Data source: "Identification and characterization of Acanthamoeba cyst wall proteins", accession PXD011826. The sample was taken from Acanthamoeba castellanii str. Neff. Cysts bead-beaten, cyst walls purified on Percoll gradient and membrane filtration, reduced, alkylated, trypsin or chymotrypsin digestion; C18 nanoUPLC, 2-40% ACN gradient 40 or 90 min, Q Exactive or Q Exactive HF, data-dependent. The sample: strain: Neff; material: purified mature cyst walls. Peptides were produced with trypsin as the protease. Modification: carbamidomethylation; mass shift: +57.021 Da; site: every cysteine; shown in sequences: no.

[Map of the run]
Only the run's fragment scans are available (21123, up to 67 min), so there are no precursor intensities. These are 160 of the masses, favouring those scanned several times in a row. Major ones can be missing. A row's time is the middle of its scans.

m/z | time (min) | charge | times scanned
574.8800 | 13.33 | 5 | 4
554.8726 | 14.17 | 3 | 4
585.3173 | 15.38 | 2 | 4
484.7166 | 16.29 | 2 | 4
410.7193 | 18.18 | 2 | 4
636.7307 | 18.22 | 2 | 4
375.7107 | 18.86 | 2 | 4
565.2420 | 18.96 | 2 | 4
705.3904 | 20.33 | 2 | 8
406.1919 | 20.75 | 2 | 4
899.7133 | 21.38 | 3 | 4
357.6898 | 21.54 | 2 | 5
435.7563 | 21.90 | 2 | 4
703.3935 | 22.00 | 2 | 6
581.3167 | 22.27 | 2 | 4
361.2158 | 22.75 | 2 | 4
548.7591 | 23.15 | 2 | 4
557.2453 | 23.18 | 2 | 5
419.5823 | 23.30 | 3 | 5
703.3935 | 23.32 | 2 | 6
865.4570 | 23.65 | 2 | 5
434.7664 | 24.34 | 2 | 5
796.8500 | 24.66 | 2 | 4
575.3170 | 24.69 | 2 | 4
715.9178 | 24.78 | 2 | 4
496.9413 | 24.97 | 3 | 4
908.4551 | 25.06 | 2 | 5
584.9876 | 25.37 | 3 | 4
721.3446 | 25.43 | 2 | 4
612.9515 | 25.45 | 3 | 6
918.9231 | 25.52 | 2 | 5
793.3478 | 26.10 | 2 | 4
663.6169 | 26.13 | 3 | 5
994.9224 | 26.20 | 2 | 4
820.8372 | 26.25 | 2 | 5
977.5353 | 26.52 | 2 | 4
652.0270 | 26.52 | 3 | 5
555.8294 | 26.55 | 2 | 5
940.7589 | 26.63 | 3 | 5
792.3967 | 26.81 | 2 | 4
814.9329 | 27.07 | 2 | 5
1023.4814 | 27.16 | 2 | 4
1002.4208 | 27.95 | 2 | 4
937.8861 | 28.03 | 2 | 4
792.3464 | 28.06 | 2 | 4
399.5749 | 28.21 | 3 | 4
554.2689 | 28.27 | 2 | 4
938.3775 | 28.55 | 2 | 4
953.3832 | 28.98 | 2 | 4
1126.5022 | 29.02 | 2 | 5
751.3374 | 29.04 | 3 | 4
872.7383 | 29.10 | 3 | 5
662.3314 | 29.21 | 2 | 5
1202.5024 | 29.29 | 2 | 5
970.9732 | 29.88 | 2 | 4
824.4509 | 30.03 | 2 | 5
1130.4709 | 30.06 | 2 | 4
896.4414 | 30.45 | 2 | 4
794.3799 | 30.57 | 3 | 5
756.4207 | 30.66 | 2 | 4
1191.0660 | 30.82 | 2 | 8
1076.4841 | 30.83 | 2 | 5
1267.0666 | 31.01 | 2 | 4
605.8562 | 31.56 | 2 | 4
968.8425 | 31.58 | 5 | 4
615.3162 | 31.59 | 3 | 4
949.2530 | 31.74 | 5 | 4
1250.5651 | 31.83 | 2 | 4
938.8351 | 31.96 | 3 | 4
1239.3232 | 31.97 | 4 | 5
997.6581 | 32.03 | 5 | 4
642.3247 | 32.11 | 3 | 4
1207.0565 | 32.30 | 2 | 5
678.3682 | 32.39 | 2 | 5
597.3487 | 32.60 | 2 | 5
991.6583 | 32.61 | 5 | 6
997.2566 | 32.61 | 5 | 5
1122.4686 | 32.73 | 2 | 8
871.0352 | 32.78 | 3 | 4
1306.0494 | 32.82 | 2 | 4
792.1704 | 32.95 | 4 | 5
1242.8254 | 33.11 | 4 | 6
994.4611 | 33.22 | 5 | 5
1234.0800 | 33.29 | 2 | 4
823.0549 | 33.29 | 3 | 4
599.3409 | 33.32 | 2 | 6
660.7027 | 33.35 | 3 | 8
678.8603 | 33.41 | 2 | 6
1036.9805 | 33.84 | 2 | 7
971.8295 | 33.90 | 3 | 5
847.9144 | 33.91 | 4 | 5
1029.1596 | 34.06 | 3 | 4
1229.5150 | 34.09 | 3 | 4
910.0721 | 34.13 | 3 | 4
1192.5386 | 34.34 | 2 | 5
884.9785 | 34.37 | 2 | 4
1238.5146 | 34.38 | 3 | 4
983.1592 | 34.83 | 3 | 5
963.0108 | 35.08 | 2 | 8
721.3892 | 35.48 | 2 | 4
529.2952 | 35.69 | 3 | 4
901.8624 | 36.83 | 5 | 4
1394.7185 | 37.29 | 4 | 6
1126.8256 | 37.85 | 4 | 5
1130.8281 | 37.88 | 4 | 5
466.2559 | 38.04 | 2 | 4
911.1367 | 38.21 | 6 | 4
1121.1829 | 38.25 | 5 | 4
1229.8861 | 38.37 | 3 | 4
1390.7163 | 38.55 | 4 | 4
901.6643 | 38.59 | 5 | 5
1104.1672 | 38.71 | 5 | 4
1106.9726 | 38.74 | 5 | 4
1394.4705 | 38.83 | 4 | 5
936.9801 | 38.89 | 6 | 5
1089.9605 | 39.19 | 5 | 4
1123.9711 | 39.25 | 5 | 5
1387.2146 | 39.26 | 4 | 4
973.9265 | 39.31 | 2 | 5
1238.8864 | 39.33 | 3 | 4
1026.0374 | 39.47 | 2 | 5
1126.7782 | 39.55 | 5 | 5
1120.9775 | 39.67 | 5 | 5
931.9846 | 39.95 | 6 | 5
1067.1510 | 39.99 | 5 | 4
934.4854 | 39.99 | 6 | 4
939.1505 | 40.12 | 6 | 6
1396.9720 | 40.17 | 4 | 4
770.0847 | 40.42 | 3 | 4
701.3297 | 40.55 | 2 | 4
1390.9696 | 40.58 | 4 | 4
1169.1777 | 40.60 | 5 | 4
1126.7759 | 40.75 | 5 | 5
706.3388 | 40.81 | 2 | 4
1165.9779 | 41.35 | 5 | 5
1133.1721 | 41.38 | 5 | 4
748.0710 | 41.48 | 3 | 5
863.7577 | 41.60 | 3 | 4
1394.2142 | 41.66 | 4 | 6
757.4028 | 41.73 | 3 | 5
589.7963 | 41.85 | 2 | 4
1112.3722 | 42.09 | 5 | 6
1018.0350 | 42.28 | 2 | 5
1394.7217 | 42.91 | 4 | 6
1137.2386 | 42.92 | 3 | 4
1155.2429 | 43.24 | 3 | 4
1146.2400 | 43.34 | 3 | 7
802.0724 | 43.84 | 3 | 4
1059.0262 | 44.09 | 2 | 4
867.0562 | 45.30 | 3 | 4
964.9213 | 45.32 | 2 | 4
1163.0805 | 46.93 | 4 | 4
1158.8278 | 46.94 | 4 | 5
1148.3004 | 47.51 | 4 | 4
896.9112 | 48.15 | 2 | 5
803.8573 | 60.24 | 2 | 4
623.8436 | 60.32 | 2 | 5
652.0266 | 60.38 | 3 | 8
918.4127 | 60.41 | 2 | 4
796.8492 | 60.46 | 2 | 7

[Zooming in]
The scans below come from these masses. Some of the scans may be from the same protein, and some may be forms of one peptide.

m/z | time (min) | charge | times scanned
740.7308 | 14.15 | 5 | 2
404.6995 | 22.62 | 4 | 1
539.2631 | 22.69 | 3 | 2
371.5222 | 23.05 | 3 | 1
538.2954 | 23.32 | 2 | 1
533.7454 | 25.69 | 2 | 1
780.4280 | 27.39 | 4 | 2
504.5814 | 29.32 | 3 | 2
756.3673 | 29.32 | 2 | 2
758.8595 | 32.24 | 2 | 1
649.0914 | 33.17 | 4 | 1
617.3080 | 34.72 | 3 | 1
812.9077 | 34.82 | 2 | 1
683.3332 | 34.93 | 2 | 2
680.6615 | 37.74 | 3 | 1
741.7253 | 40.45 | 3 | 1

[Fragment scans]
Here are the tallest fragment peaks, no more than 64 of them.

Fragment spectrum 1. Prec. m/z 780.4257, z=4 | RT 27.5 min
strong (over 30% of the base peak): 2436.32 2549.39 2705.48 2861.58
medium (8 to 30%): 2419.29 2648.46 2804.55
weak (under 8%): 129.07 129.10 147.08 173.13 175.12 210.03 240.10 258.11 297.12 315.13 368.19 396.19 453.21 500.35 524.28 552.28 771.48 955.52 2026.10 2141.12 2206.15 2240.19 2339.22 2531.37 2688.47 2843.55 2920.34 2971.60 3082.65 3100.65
Ions assigned: no ion series assigned
First choice: no reliable match

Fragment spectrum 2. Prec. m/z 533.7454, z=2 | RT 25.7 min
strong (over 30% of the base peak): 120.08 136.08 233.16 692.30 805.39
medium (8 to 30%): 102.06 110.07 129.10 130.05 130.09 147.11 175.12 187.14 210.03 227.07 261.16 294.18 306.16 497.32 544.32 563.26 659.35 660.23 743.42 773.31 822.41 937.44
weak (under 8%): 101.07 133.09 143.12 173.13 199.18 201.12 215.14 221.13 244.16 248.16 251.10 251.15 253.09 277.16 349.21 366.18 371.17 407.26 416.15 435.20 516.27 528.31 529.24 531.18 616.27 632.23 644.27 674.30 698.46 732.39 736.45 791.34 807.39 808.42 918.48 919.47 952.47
Ions assigned: y6-NH3 (805.39); imm F (120.08); internal LF-CO (233.16); imm Y (136.08); y6 (822.41); y7 (937.44); y1-H2O (129.10); internal LF (261.16); imm H (110.07); y5 (659.35); b5 (660.23); y1 (147.11); y2 (294.18); y4 (544.32); a1 (102.06); y1-NH3 (130.09); b6 (773.31); b1 (130.05); b2-H2O (227.07); internal DHL (366.18); internal DYDH (531.18); y3 (407.26); internal HL (251.15); internal DH (253.09); internal YDHL (529.24); internal YDH (416.15); y2-NH3 (277.16); a5 (632.23)
First choice: [Acetyl]-SDYDHLFK (prob. 99%)
Source protein: Rasrelated protein ORAB-1, putative (ACA1_070630, L8HD31)

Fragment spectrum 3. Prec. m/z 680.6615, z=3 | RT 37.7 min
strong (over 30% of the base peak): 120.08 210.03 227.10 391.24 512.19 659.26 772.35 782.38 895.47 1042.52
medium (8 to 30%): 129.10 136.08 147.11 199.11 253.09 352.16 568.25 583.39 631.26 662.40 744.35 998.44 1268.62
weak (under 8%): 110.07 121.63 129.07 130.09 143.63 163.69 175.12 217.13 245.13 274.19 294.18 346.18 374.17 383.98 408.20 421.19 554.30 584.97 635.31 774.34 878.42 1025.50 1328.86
Ions assigned: imm F (120.08); b6 (772.35); b5 (659.26); y6 (782.38); y3 (391.24); y8 (1042.52); internal PE (227.10); y7 (895.47); b4 (512.19); b8 (998.44); b3 (352.16); b2 (253.09); y10 (1268.62); internal PE-CO (199.11); imm Y (136.08); y1-H2O (129.10); y1 (147.11); a6 (744.35); a5 (631.26); internal PEF (374.17); imm H (110.07); y4 (554.30); y8-NH3 (1025.50); y1-NH3 (130.09); internal PF-CO (217.13); y2 (294.18); internal PF (245.13)
First choice: DHVCFLPEFLNNYPFK (prob. 99%)
Source protein: Nucleotide-diphospho-sugar transferase (ACA1_064190, L8GXC9)

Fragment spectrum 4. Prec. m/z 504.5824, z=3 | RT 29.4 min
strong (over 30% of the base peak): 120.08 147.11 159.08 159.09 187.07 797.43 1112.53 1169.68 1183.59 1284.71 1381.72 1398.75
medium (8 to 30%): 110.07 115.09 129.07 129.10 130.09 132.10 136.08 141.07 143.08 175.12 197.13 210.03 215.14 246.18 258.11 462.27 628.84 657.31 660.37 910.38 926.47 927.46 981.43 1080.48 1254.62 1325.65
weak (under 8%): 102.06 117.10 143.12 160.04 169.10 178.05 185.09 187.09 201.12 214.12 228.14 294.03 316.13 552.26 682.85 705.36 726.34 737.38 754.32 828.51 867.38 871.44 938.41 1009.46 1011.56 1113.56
Ions assigned: a2 (159.08); b2 (187.07); y9 (1183.59); y8 (1112.53); y6 (797.43); imm W (159.09); y1 (147.11); y1-H2O (129.10); y11 (1325.65); y10 (1254.62); imm H (110.07); y1-NH3 (130.09); y7 (926.47); y5 (660.37); internal AA (143.08); internal AA-CO (115.09); y2 (246.18); b3 (258.11); internal HWEV (552.26); imm E (102.06); internal AAA (214.12); internal WE (316.13)
First choice: DAAAAWEHWEVVK (prob. 99%)
Source protein: Peroxidase ppod1, putative (ACA1_285580, L8H6R4)

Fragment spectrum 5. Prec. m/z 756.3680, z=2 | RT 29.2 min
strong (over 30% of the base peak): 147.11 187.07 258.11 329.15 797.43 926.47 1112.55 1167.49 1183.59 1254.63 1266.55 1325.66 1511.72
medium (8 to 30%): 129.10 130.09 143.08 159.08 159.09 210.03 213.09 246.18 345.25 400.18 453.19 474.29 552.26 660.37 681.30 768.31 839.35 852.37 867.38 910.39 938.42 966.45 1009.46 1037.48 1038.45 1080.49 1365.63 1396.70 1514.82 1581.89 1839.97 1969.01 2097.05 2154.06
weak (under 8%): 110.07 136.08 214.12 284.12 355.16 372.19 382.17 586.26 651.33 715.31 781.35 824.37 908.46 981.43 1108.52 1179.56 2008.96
Same neutral mass as scan 4, in a different charge state and at about the same time. Recurring here: scan 4's y2, y5, y6, y7, y8, y9, y10 and y11.
Ions assigned: y9 (1183.59); y8 (1112.55); b3 (258.11); precursor (1511.72); y10 (1254.63); b2 (187.07); b4 (329.15); y6 (797.43); y7 (926.47); y11 (1325.66); y1 (147.11); b10 (1167.49); b11 (1266.55); b5 (400.18); y2 (246.18); y5 (660.37); y1-H2O (129.10); a2 (159.08); y1-NH3 (130.09); b12 (1365.63); b8 (852.37); y4 (474.29); imm W (159.09); b9 (1038.45); internal WEH (453.19); y3 (345.25); y12 (1396.70); internal HWEV (552.26); internal AA (143.08); internal AAA (214.12); b6 (586.26); y7-H2O (908.46); b7 (715.31); b5-H2O (382.17); a8 (824.37); a5 (372.19); imm H (110.07)
First choice: DAAAAWEHWEVVK (prob. 99%)
Source protein: Peroxidase ppod1, putative (ACA1_285580, L8H6R4)

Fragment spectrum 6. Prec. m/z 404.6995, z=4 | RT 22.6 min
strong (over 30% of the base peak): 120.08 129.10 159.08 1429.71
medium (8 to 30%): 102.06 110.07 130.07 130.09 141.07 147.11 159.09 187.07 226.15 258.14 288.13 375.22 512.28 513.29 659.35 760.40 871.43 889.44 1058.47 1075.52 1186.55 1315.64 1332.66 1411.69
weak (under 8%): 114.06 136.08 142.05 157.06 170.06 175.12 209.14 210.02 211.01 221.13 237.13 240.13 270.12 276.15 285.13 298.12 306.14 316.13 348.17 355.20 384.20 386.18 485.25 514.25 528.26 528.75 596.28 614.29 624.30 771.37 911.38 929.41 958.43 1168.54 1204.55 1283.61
Ions assigned: a2 (159.08); y1-H2O (129.10); y11 (1429.71); imm F (120.08); y4 (512.28); y6 (760.40); y5 (659.35); y7 (889.44); imm H (110.07); b2 (187.07); y9-H2O (1186.55); y1 (147.11); y7-H2O (871.43); internal EW-CO (288.13); y10 (1332.66); y3 (375.22); y1-NH3 (130.09); y8 (1075.52); imm W (159.09); y11-H2O (1411.69); internal PK (226.15); y2-H2O (258.14); imm E (102.06); y10-NH3 (1315.64); internal HV (237.13); y2 (276.15); internal TFH (386.18); internal PKE (355.20); internal EW-H2O (298.12); internal FH (285.13); internal PKEWET (771.37); internal TFHV (485.25); internal FHV (384.20); internal HV-CO (209.14); internal EW (316.13)
First choice: DAPKEWETFHVEK (prob. 99%)
Source protein: Peroxidase ppod1, putative (ACA1_285580, L8H6R4)

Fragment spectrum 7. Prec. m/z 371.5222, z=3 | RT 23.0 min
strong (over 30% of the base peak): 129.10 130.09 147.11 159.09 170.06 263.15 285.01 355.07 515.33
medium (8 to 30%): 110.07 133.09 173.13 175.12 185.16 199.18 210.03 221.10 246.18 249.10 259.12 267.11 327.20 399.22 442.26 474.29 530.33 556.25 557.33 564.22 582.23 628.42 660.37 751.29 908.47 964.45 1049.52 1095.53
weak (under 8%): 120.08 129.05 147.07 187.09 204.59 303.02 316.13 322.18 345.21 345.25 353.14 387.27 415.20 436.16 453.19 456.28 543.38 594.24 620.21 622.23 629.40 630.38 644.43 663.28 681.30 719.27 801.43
Relative to scan 5, this peptide measures about 399.18 Da lighter. Shared peaks include scan 5's y1, y2, y3, y4 and y5. Shifted by that mass: that scan's b7 to 316.13 (b2 here), b8 to 453.19 (b3 here).
Ions assigned: imm W (159.09); y1-H2O (129.10); y1 (147.11); y1-NH3 (130.09); y5 (660.37); imm H (110.07); y7-H2O (908.47); y2 (246.18); y4 (474.29); y6^2 (399.22); y3^2 (173.13); internal EHWE (582.23); b3 (453.19); y3 (345.25); y5-NH3^2 (322.18); internal WEV (415.20); b2 (316.13); y4-H2O (456.28)
First choice: WEHWEVVK (prob. 99%)
Source protein: Peroxidase ppod1, putative (ACA1_285580, L8H6R4)

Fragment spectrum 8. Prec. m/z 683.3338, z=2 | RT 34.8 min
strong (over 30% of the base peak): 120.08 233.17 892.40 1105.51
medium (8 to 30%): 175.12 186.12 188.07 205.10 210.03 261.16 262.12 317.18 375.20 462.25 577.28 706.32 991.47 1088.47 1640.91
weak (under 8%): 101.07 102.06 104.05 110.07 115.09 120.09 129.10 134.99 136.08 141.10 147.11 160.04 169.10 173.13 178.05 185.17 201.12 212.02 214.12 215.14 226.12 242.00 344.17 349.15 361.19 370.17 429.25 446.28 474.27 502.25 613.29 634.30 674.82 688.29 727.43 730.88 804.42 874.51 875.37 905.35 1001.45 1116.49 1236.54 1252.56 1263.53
Ions assigned: y6 (892.40); y8 (1105.51); a2 (233.17); imm F (120.08); y7 (991.47); y5 (706.32); b3 (375.20); b2 (261.16); y1 (175.12); internal FN (262.12); internal NV-CO (186.12); y3 (462.25); y4 (577.28); y8-NH3 (1088.47); a4 (446.28); internal NV (214.12); y6-NH3 (875.37); b4 (474.27); precursor-NH3^2 (674.82); imm E (102.06); y2-NH3 (344.17)
First choice: LFNVWEDTWR (prob. 99%)
Source protein: Nucleotide-diphospho-sugar transferase (ACA1_064190, L8GXC9)

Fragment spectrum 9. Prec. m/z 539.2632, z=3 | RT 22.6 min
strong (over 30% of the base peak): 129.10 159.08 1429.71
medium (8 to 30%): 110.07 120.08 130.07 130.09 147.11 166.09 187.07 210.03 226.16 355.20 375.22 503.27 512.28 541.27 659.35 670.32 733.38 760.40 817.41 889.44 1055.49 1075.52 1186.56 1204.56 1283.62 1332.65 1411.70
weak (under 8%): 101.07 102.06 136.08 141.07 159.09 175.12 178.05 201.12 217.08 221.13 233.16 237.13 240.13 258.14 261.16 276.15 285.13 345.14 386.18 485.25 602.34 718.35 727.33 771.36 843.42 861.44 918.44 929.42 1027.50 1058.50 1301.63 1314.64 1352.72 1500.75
Same neutral mass as scan 6, at another charge and at about the same time. Recurring here: scan 6's y3, y4, y5, y6, y7, y8, y10 and y11.
Ions assigned: y11 (1429.71); a2 (159.08); y1-H2O (129.10); y11-H2O (1411.70); y4 (512.28); y6 (760.40); y10 (1332.65); imm F (120.08); y5 (659.35); y8 (1075.52); imm H (110.07); y9 (1204.56); internal PK (226.16); b2 (187.07); y9-H2O (1186.56); y1 (147.11); y1-NH3 (130.09); y3 (375.22); y7 (889.44); internal PKEWE (670.32); internal PKE (355.20); y2-H2O (258.14); imm E (102.06); y12 (1500.75); internal TFH (386.18); y2 (276.15); imm W (159.09); internal HV (237.13); y10-H2O (1314.64); internal PKEWET (771.36); internal TFHV (485.25); y8-NH3 (1058.50); internal FH (285.13)
First choice: DAPKEWETFHVEK (prob. 99%)
Source protein: Peroxidase ppod1, putative (ACA1_285580, L8H6R4)

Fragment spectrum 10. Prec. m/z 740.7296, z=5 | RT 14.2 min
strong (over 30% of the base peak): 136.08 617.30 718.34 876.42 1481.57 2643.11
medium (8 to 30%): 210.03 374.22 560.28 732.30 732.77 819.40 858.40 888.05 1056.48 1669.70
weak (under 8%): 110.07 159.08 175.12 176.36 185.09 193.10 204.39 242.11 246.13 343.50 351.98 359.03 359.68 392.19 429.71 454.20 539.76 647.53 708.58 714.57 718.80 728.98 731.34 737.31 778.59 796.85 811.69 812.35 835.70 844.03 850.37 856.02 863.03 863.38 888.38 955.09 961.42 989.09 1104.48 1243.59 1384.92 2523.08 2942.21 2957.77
Ions assigned: y6 (617.30); imm Y (136.08); b29-H2O (2643.11); y7 (718.34); y9 (876.42); y5 (560.28); y9-H2O (858.40); y3 (374.22); y8 (819.40); y9-H2O^2 (429.71); y11-H2O^2 (539.76); y1 (175.12); b4 (454.20); internal TG (159.08); y7^2 (359.68); imm H (110.07)
First choice: NPNQTGQASTN[Deamidated]GAHHAGYAGHGTGSGATGYGTTGGEAQR (prob. 40%); or NPNQTGQ[Deamidated]ASTNGAHHAGYAGHGTGSGATGYGTTGGEAQR (prob. 10%); or N[Deamidated]PNQTGQASTNGAHHAGYAGHGTGSGATGYGTTGGEAQR (prob. 5%); or another sequence or form (prob. 45%)
Source protein: Nucleotide-diphospho-sugar transferase (ACA1_064190, L8GXC9), if the peptide is right

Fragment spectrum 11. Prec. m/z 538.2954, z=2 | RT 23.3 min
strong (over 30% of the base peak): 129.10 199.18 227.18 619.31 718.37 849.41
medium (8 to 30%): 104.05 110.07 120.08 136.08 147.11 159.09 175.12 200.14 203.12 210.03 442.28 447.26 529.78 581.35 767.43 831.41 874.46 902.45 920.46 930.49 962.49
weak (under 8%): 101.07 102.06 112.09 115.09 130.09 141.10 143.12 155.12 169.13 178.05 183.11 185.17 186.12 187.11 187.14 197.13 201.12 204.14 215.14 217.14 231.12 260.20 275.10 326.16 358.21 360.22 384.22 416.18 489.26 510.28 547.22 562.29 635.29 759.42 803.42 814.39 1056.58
Ions assigned: y9 (849.41); a2 (199.18); y8 (718.37); y7 (619.31); b2 (227.18); y1-H2O (129.10); y5 (447.26); y10 (962.49); precursor-NH3^2 (529.78); internal MV-CO (203.12); y9-H2O (831.41); imm M (104.05); y1 (147.11); y2 (204.14); y1-NH3 (130.09); y4 (360.22); internal MV (231.12); y6 (562.29); y2-H2O (186.12); y2-NH3 (187.11)
First choice: ILMVGDSGVGK (prob. 99%)
Source protein: Rasrelated protein ORAB-1, putative (ACA1_070630, L8HD31)

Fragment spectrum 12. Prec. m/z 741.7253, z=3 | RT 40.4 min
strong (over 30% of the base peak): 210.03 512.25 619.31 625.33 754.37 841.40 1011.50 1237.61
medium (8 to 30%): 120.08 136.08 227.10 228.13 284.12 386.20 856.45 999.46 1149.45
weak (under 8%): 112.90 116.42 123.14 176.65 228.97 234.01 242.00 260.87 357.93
Ions assigned: y7 (841.40); y11 (1237.61); y9 (1011.50); y4 (512.25); y5 (625.33); y11^2 (619.31); y6 (754.37); imm F (120.08); internal PEG (284.12); b8-NH3 (856.45); internal PE (227.10); internal NL (228.13); b4 (386.20); imm Y (136.08)
First choice: LASNLFLNLPEGLSELSYSR (prob. 90%)
Source protein: Nucleotide-diphospho-sugar transferase (ACA1_064190, L8GXC9)

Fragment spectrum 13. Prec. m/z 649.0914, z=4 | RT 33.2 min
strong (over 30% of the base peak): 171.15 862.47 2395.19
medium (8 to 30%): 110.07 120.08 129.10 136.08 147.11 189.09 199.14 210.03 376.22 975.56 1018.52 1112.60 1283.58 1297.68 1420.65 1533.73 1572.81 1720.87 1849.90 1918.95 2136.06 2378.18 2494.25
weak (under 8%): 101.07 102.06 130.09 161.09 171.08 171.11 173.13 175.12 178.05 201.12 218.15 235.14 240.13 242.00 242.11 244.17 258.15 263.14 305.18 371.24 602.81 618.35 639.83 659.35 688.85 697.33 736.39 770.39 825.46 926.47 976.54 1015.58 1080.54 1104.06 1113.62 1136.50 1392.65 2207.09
Ions assigned: y22 (2395.19); y8 (862.47); a2 (171.15); imm H (110.07); y19 (2136.06); y23 (2494.25); b2 (199.14); imm F (120.08); y22-NH3 (2378.18); y16 (1849.90); y1-H2O (129.10); y15 (1720.87); y1 (147.11); internal ST (189.09); y10 (1112.60); y9 (975.56); y4 (376.22); imm E (102.06); y20 (2207.09); internal ST-H2O (171.08); internal KE-H2O (240.13); y3 (305.18); y1-NH3 (130.09); internal KE (258.15); y2-NH3 (201.12); internal ST-CO (161.09); imm Q (101.07); y20^2 (1104.06); y2 (218.15); y6 (618.35)
First choice: VVSTATGKEFADQFHLPFIEASAK (prob. 90%)
Source protein: Rasrelated protein ORAB-1, putative (ACA1_070630, L8HD31)

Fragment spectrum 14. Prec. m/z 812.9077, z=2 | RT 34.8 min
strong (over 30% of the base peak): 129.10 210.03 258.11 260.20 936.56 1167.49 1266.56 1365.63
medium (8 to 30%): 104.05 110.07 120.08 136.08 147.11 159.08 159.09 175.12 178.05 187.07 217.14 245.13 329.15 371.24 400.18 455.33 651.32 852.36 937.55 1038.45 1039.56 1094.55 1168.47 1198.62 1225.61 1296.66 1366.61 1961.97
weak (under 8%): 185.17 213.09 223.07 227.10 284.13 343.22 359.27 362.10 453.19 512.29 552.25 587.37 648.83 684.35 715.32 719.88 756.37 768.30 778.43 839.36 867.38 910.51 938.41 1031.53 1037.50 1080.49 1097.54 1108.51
Relative to scan 4, this peptide measures about 113.08 Da heavier. The peaks in common include that scan's b2 and b3. Moved by the same mass: that scan's y1 to 260.20 (y2 here), y6 to 910.51 (y7 here), y7 to 1039.56 (y8 here), y8 to 1225.61 (y9 here), y9 to 1296.66 (y10 here).
Ions assigned: y2 (260.20); b11 (1266.56); b3 (258.11); b12 (1365.63); b10 (1167.49); b2 (187.07); b4 (329.15); y9 (1225.61); b8 (852.36); y10 (1296.66); b5 (400.18); imm H (110.07); b9 (1038.45); imm W (159.09); a2 (159.08); y8 (1039.56); y7 (910.51); b7 (715.32); y5 (587.37); y11^2 (684.35); internal WEH (453.19); y3 (359.27); y10^2 (648.83); internal HWEV (552.25); y12^2 (719.88)
First choice: DAAAAWEHWEVVKL (prob. 99%)
Source protein: Peroxidase ppod1, putative (ACA1_285580, L8H6R4)

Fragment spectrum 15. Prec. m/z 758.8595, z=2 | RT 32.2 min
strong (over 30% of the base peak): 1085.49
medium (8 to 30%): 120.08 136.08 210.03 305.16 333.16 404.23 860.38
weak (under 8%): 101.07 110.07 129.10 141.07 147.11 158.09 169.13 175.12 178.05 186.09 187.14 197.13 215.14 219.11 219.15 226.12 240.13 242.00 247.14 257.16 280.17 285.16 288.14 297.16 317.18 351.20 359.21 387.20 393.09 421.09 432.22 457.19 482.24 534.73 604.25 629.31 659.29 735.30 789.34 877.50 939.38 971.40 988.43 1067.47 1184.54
Ions assigned: y9 (1085.49); imm F (120.08); b4 (333.16); a4 (305.16); a5 (404.23); y7 (860.38); y5 (629.31); b3 (186.09); y1-H2O (129.10); y10 (1184.54); internal PQ (226.12); y6 (789.34); y1 (147.11); internal FV-CO (219.15); b5 (432.22); y8 (988.43); y4 (482.24); internal PQA (297.16); y3 (351.20); internal PQACF (604.25); internal VP (197.13); y9-NH3^2 (534.73); a3 (158.09); internal FV (247.14); internal AF (219.11); imm Q (101.07); internal VP-CO (169.13); internal PQACFM (735.30); y8-NH3 (971.40); internal PQAC (457.19)
First choice: GGAFVPQACFMGFK (prob. 99%)
Source protein: Nucleotide-diphospho-sugar transferase (ACA1_064190, L8GXC9)

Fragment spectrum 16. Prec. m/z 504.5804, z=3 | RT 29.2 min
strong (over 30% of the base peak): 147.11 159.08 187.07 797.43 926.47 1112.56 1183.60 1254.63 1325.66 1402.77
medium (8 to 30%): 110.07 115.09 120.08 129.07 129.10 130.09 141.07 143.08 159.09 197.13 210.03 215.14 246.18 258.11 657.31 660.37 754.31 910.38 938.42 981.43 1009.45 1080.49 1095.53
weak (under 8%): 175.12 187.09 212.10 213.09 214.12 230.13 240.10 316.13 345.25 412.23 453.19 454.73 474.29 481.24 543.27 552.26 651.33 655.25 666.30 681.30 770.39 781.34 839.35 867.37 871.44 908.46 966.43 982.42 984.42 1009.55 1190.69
The same neutral mass as scan 5, at another charge and at about the same time. Shared peaks include scan 5's y4, y5, y6, y7, y8, y9, y10 and y11.
Ions assigned: a2 (159.08); b2 (187.07); y9 (1183.60); y6 (797.43); y10 (1254.63); y8 (1112.56); y7 (926.47); y11 (1325.66); y1 (147.11); imm W (159.09); y1-H2O (129.10); y5 (660.37); internal AA (143.08); y1-NH3 (130.09); imm H (110.07); internal AA-CO (115.09); y2 (246.18); y8-NH3 (1095.53); b3 (258.11); y4 (474.29); internal WEH (453.19); y3 (345.25); internal HWEV (552.26); internal AAA (214.12); internal WE (316.13); y7-H2O^2 (454.73); y7-H2O (908.46); b3-H2O (240.10)
First choice: DAAAAWEHWEVVK (prob. 99%)
Source protein: Peroxidase ppod1, putative (ACA1_285580, L8H6R4)

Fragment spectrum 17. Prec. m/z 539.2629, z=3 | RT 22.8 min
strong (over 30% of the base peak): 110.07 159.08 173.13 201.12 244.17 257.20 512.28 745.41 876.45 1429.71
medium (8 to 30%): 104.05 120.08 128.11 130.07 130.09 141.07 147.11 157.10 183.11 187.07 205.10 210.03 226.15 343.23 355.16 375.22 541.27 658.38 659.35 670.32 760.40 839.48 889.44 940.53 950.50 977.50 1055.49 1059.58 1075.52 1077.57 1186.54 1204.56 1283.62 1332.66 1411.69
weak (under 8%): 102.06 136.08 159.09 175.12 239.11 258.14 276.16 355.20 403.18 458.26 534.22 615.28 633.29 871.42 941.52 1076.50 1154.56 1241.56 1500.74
Same precursor as scan 9 and at about the same time. Recurring here: scan 9's y5, y6, y7, y8, y9, y10, y11 and y12.
Ions assigned: y11 (1429.71); a2 (159.08); imm H (110.07); y4 (512.28); y9 (1204.56); y6 (760.40); internal PK (226.15); y11-H2O (1411.69); imm F (120.08); y1 (147.11); y9-H2O (1186.54); y5 (659.35); b2 (187.07); y10 (1332.66); y1-NH3 (130.09); y3 (375.22); y7 (889.44); b5 (541.27); y8 (1075.52); internal PKEWE (670.32); b10 (1241.56); y2 (276.16); y2-H2O (258.14); internal PKE (355.20); imm E (102.06); y12 (1500.74); y7-H2O (871.42); imm W (159.09)
First choice: DAPKEWETFHVEK (prob. 99%)
Source protein: Peroxidase ppod1, putative (ACA1_285580, L8H6R4)

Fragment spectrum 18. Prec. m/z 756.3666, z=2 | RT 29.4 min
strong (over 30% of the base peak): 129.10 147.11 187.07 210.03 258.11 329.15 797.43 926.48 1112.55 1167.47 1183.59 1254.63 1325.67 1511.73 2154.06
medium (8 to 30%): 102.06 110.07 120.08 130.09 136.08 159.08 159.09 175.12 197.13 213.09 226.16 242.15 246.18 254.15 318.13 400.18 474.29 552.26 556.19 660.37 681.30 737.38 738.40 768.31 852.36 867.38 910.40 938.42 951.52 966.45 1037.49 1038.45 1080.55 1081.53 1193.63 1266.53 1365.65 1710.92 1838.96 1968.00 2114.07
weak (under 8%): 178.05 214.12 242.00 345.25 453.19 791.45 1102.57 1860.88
Same neutral mass as scan 16, at another charge and at about the same time. The peaks in common include scan 16's y4, y5, y6, y7, y8, y9, y10 and y11.
Ions assigned: y9 (1183.59); y8 (1112.55); precursor (1511.73); b3 (258.11); y10 (1254.63); b2 (187.07); y7 (926.48); b4 (329.15); y1 (147.11); y6 (797.43); y1-H2O (129.10); y11 (1325.67); y1-NH3 (130.09); imm W (159.09); b5 (400.18); y2 (246.18); y5 (660.37); a2 (159.08); b8 (852.36); b9 (1038.45); imm H (110.07); y4 (474.29); imm E (102.06); internal HWEV (552.26); internal AAA (214.12); internal WEH (453.19); y3 (345.25)
First choice: DAAAAWEHWEVVK (prob. 99%)
Source protein: Peroxidase ppod1, putative (ACA1_285580, L8H6R4)

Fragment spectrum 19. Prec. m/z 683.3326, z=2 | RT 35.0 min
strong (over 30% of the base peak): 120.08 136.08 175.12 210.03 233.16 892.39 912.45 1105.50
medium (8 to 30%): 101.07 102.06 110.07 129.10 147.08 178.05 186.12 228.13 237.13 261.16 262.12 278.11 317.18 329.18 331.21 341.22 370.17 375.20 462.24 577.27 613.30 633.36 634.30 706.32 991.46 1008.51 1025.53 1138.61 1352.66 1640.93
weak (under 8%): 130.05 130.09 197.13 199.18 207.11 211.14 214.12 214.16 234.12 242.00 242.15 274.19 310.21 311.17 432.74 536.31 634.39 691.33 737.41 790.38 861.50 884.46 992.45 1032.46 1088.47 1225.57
Same precursor as scan 8 and at about the same time. The peaks in common include that scan's b3, y1, y3, y4, y5, y6, y7 and y8.
Ions assigned: y6 (892.39); y8 (1105.50); y1 (175.12); imm F (120.08); a2 (233.16); y5 (706.32); b3 (375.20); b2 (261.16); y7 (991.46); y3 (462.24); y4 (577.27); imm E (102.06); y8-NH3 (1088.47)
First choice: LFNVWEDTWR (prob. 99%)
Source protein: Nucleotide-diphospho-sugar transferase (ACA1_064190, L8GXC9)

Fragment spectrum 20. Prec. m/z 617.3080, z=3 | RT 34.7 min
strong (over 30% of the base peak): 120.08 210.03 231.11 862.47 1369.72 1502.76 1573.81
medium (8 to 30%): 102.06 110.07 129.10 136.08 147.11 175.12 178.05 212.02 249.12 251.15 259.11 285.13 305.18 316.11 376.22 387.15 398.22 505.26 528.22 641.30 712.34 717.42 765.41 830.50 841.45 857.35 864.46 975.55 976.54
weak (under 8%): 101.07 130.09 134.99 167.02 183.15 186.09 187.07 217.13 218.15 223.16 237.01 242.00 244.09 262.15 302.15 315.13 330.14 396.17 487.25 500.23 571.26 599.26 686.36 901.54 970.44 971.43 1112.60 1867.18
Against scan 13, the neutral mass is about 743.43 Da lighter. Shared peaks include that scan's y1, y2, y3, y4, y8, y9 and y10.
Ions assigned: y8 (862.47); imm F (120.08); y14 (1573.81); y12-H2O (1369.72); y13 (1502.76); a2 (249.12); y5 (505.26); y9 (975.55); y1-H2O (129.10); imm H (110.07); y7 (765.41); y1 (147.11); internal FH (285.13); y4 (376.22); a1 (102.06); b2-H2O (259.11); b7-H2O (857.35); internal HL (251.15); internal DQFH (528.22); internal FHL (398.22); y3 (305.18); y5-H2O (487.25); b8-H2O (970.44); y2 (218.15); y10 (1112.60); internal ADQ (315.13); internal DQ (244.09); b3-H2O (330.14); imm Q (101.07); internal AD (187.07); b8-NH3 (971.43); y1-NH3 (130.09); internal HL-CO (223.16)
First choice: EFADQFHLPFIEASAK (prob. 99%)
Source protein: Rasrelated protein ORAB-1, putative (ACA1_070630, L8HD31)

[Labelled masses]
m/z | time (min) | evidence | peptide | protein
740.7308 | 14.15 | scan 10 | NPNQTGQASTN[Deamidated]GAHHAGYAGHGTGSGATGYGTTGGEAQR (only a guess) | Nucleotide-diphospho-sugar transferase (L8GXC9), if the peptide is right
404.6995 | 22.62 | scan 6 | DAPKEWETFHVEK | Peroxidase ppod1, putative (L8H6R4)
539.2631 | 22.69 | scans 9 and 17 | DAPKEWETFHVEK | Peroxidase ppod1, putative (L8H6R4)
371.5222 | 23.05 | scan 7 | WEHWEVVK | Peroxidase ppod1, putative (L8H6R4)
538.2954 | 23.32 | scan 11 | ILMVGDSGVGK | Rasrelated protein ORAB-1, putative (L8HD31)
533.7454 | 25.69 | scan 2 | [Acetyl]-SDYDHLFK | Rasrelated protein ORAB-1, putative (L8HD31)
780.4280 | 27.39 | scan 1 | unknown | -
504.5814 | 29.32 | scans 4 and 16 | DAAAAWEHWEVVK | Peroxidase ppod1, putative (L8H6R4)
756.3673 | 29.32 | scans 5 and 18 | DAAAAWEHWEVVK | Peroxidase ppod1, putative (L8H6R4)
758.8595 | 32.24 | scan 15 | GGAFVPQACFMGFK | Nucleotide-diphospho-sugar transferase (L8GXC9)
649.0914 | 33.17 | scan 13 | VVSTATGKEFADQFHLPFIEASAK | Rasrelated protein ORAB-1, putative (L8HD31)
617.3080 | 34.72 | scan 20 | EFADQFHLPFIEASAK | Rasrelated protein ORAB-1, putative (L8HD31)
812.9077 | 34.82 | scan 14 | DAAAAWEHWEVVKL | Peroxidase ppod1, putative (L8H6R4)
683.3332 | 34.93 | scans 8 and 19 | LFNVWEDTWR | Nucleotide-diphospho-sugar transferase (L8GXC9)
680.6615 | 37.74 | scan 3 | DHVCFLPEFLNNYPFK | Nucleotide-diphospho-sugar transferase (L8GXC9)
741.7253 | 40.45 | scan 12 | LASNLFLNLPEGLSELSYSR | Nucleotide-diphospho-sugar transferase (L8GXC9)

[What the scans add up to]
- Scans 2, 11, 13 and 20: 4 peptides of Rasrelated protein ORAB-1, putative (ACA1_070630, L8HD31). These scans cover residues 2-20 and 129-152 of its 210 residues.
- Scans 3, 8, 12, 15 and 19: 4 peptides of Nucleotide-diphospho-sugar transferase (ACA1_064190, L8GXC9). These scans cover residues 35-54, 182-197, 201-214 and 221-230 of its 481 residues. Scan 10 may belong here too.
- Scans 4, 5, 6, 7, 9, 14, 16, 17 and 18: 4 peptides of Peroxidase ppod1, putative (ACA1_285580, L8H6R4). These scans cover residues 28-41 and 69-81 of its 126 residues.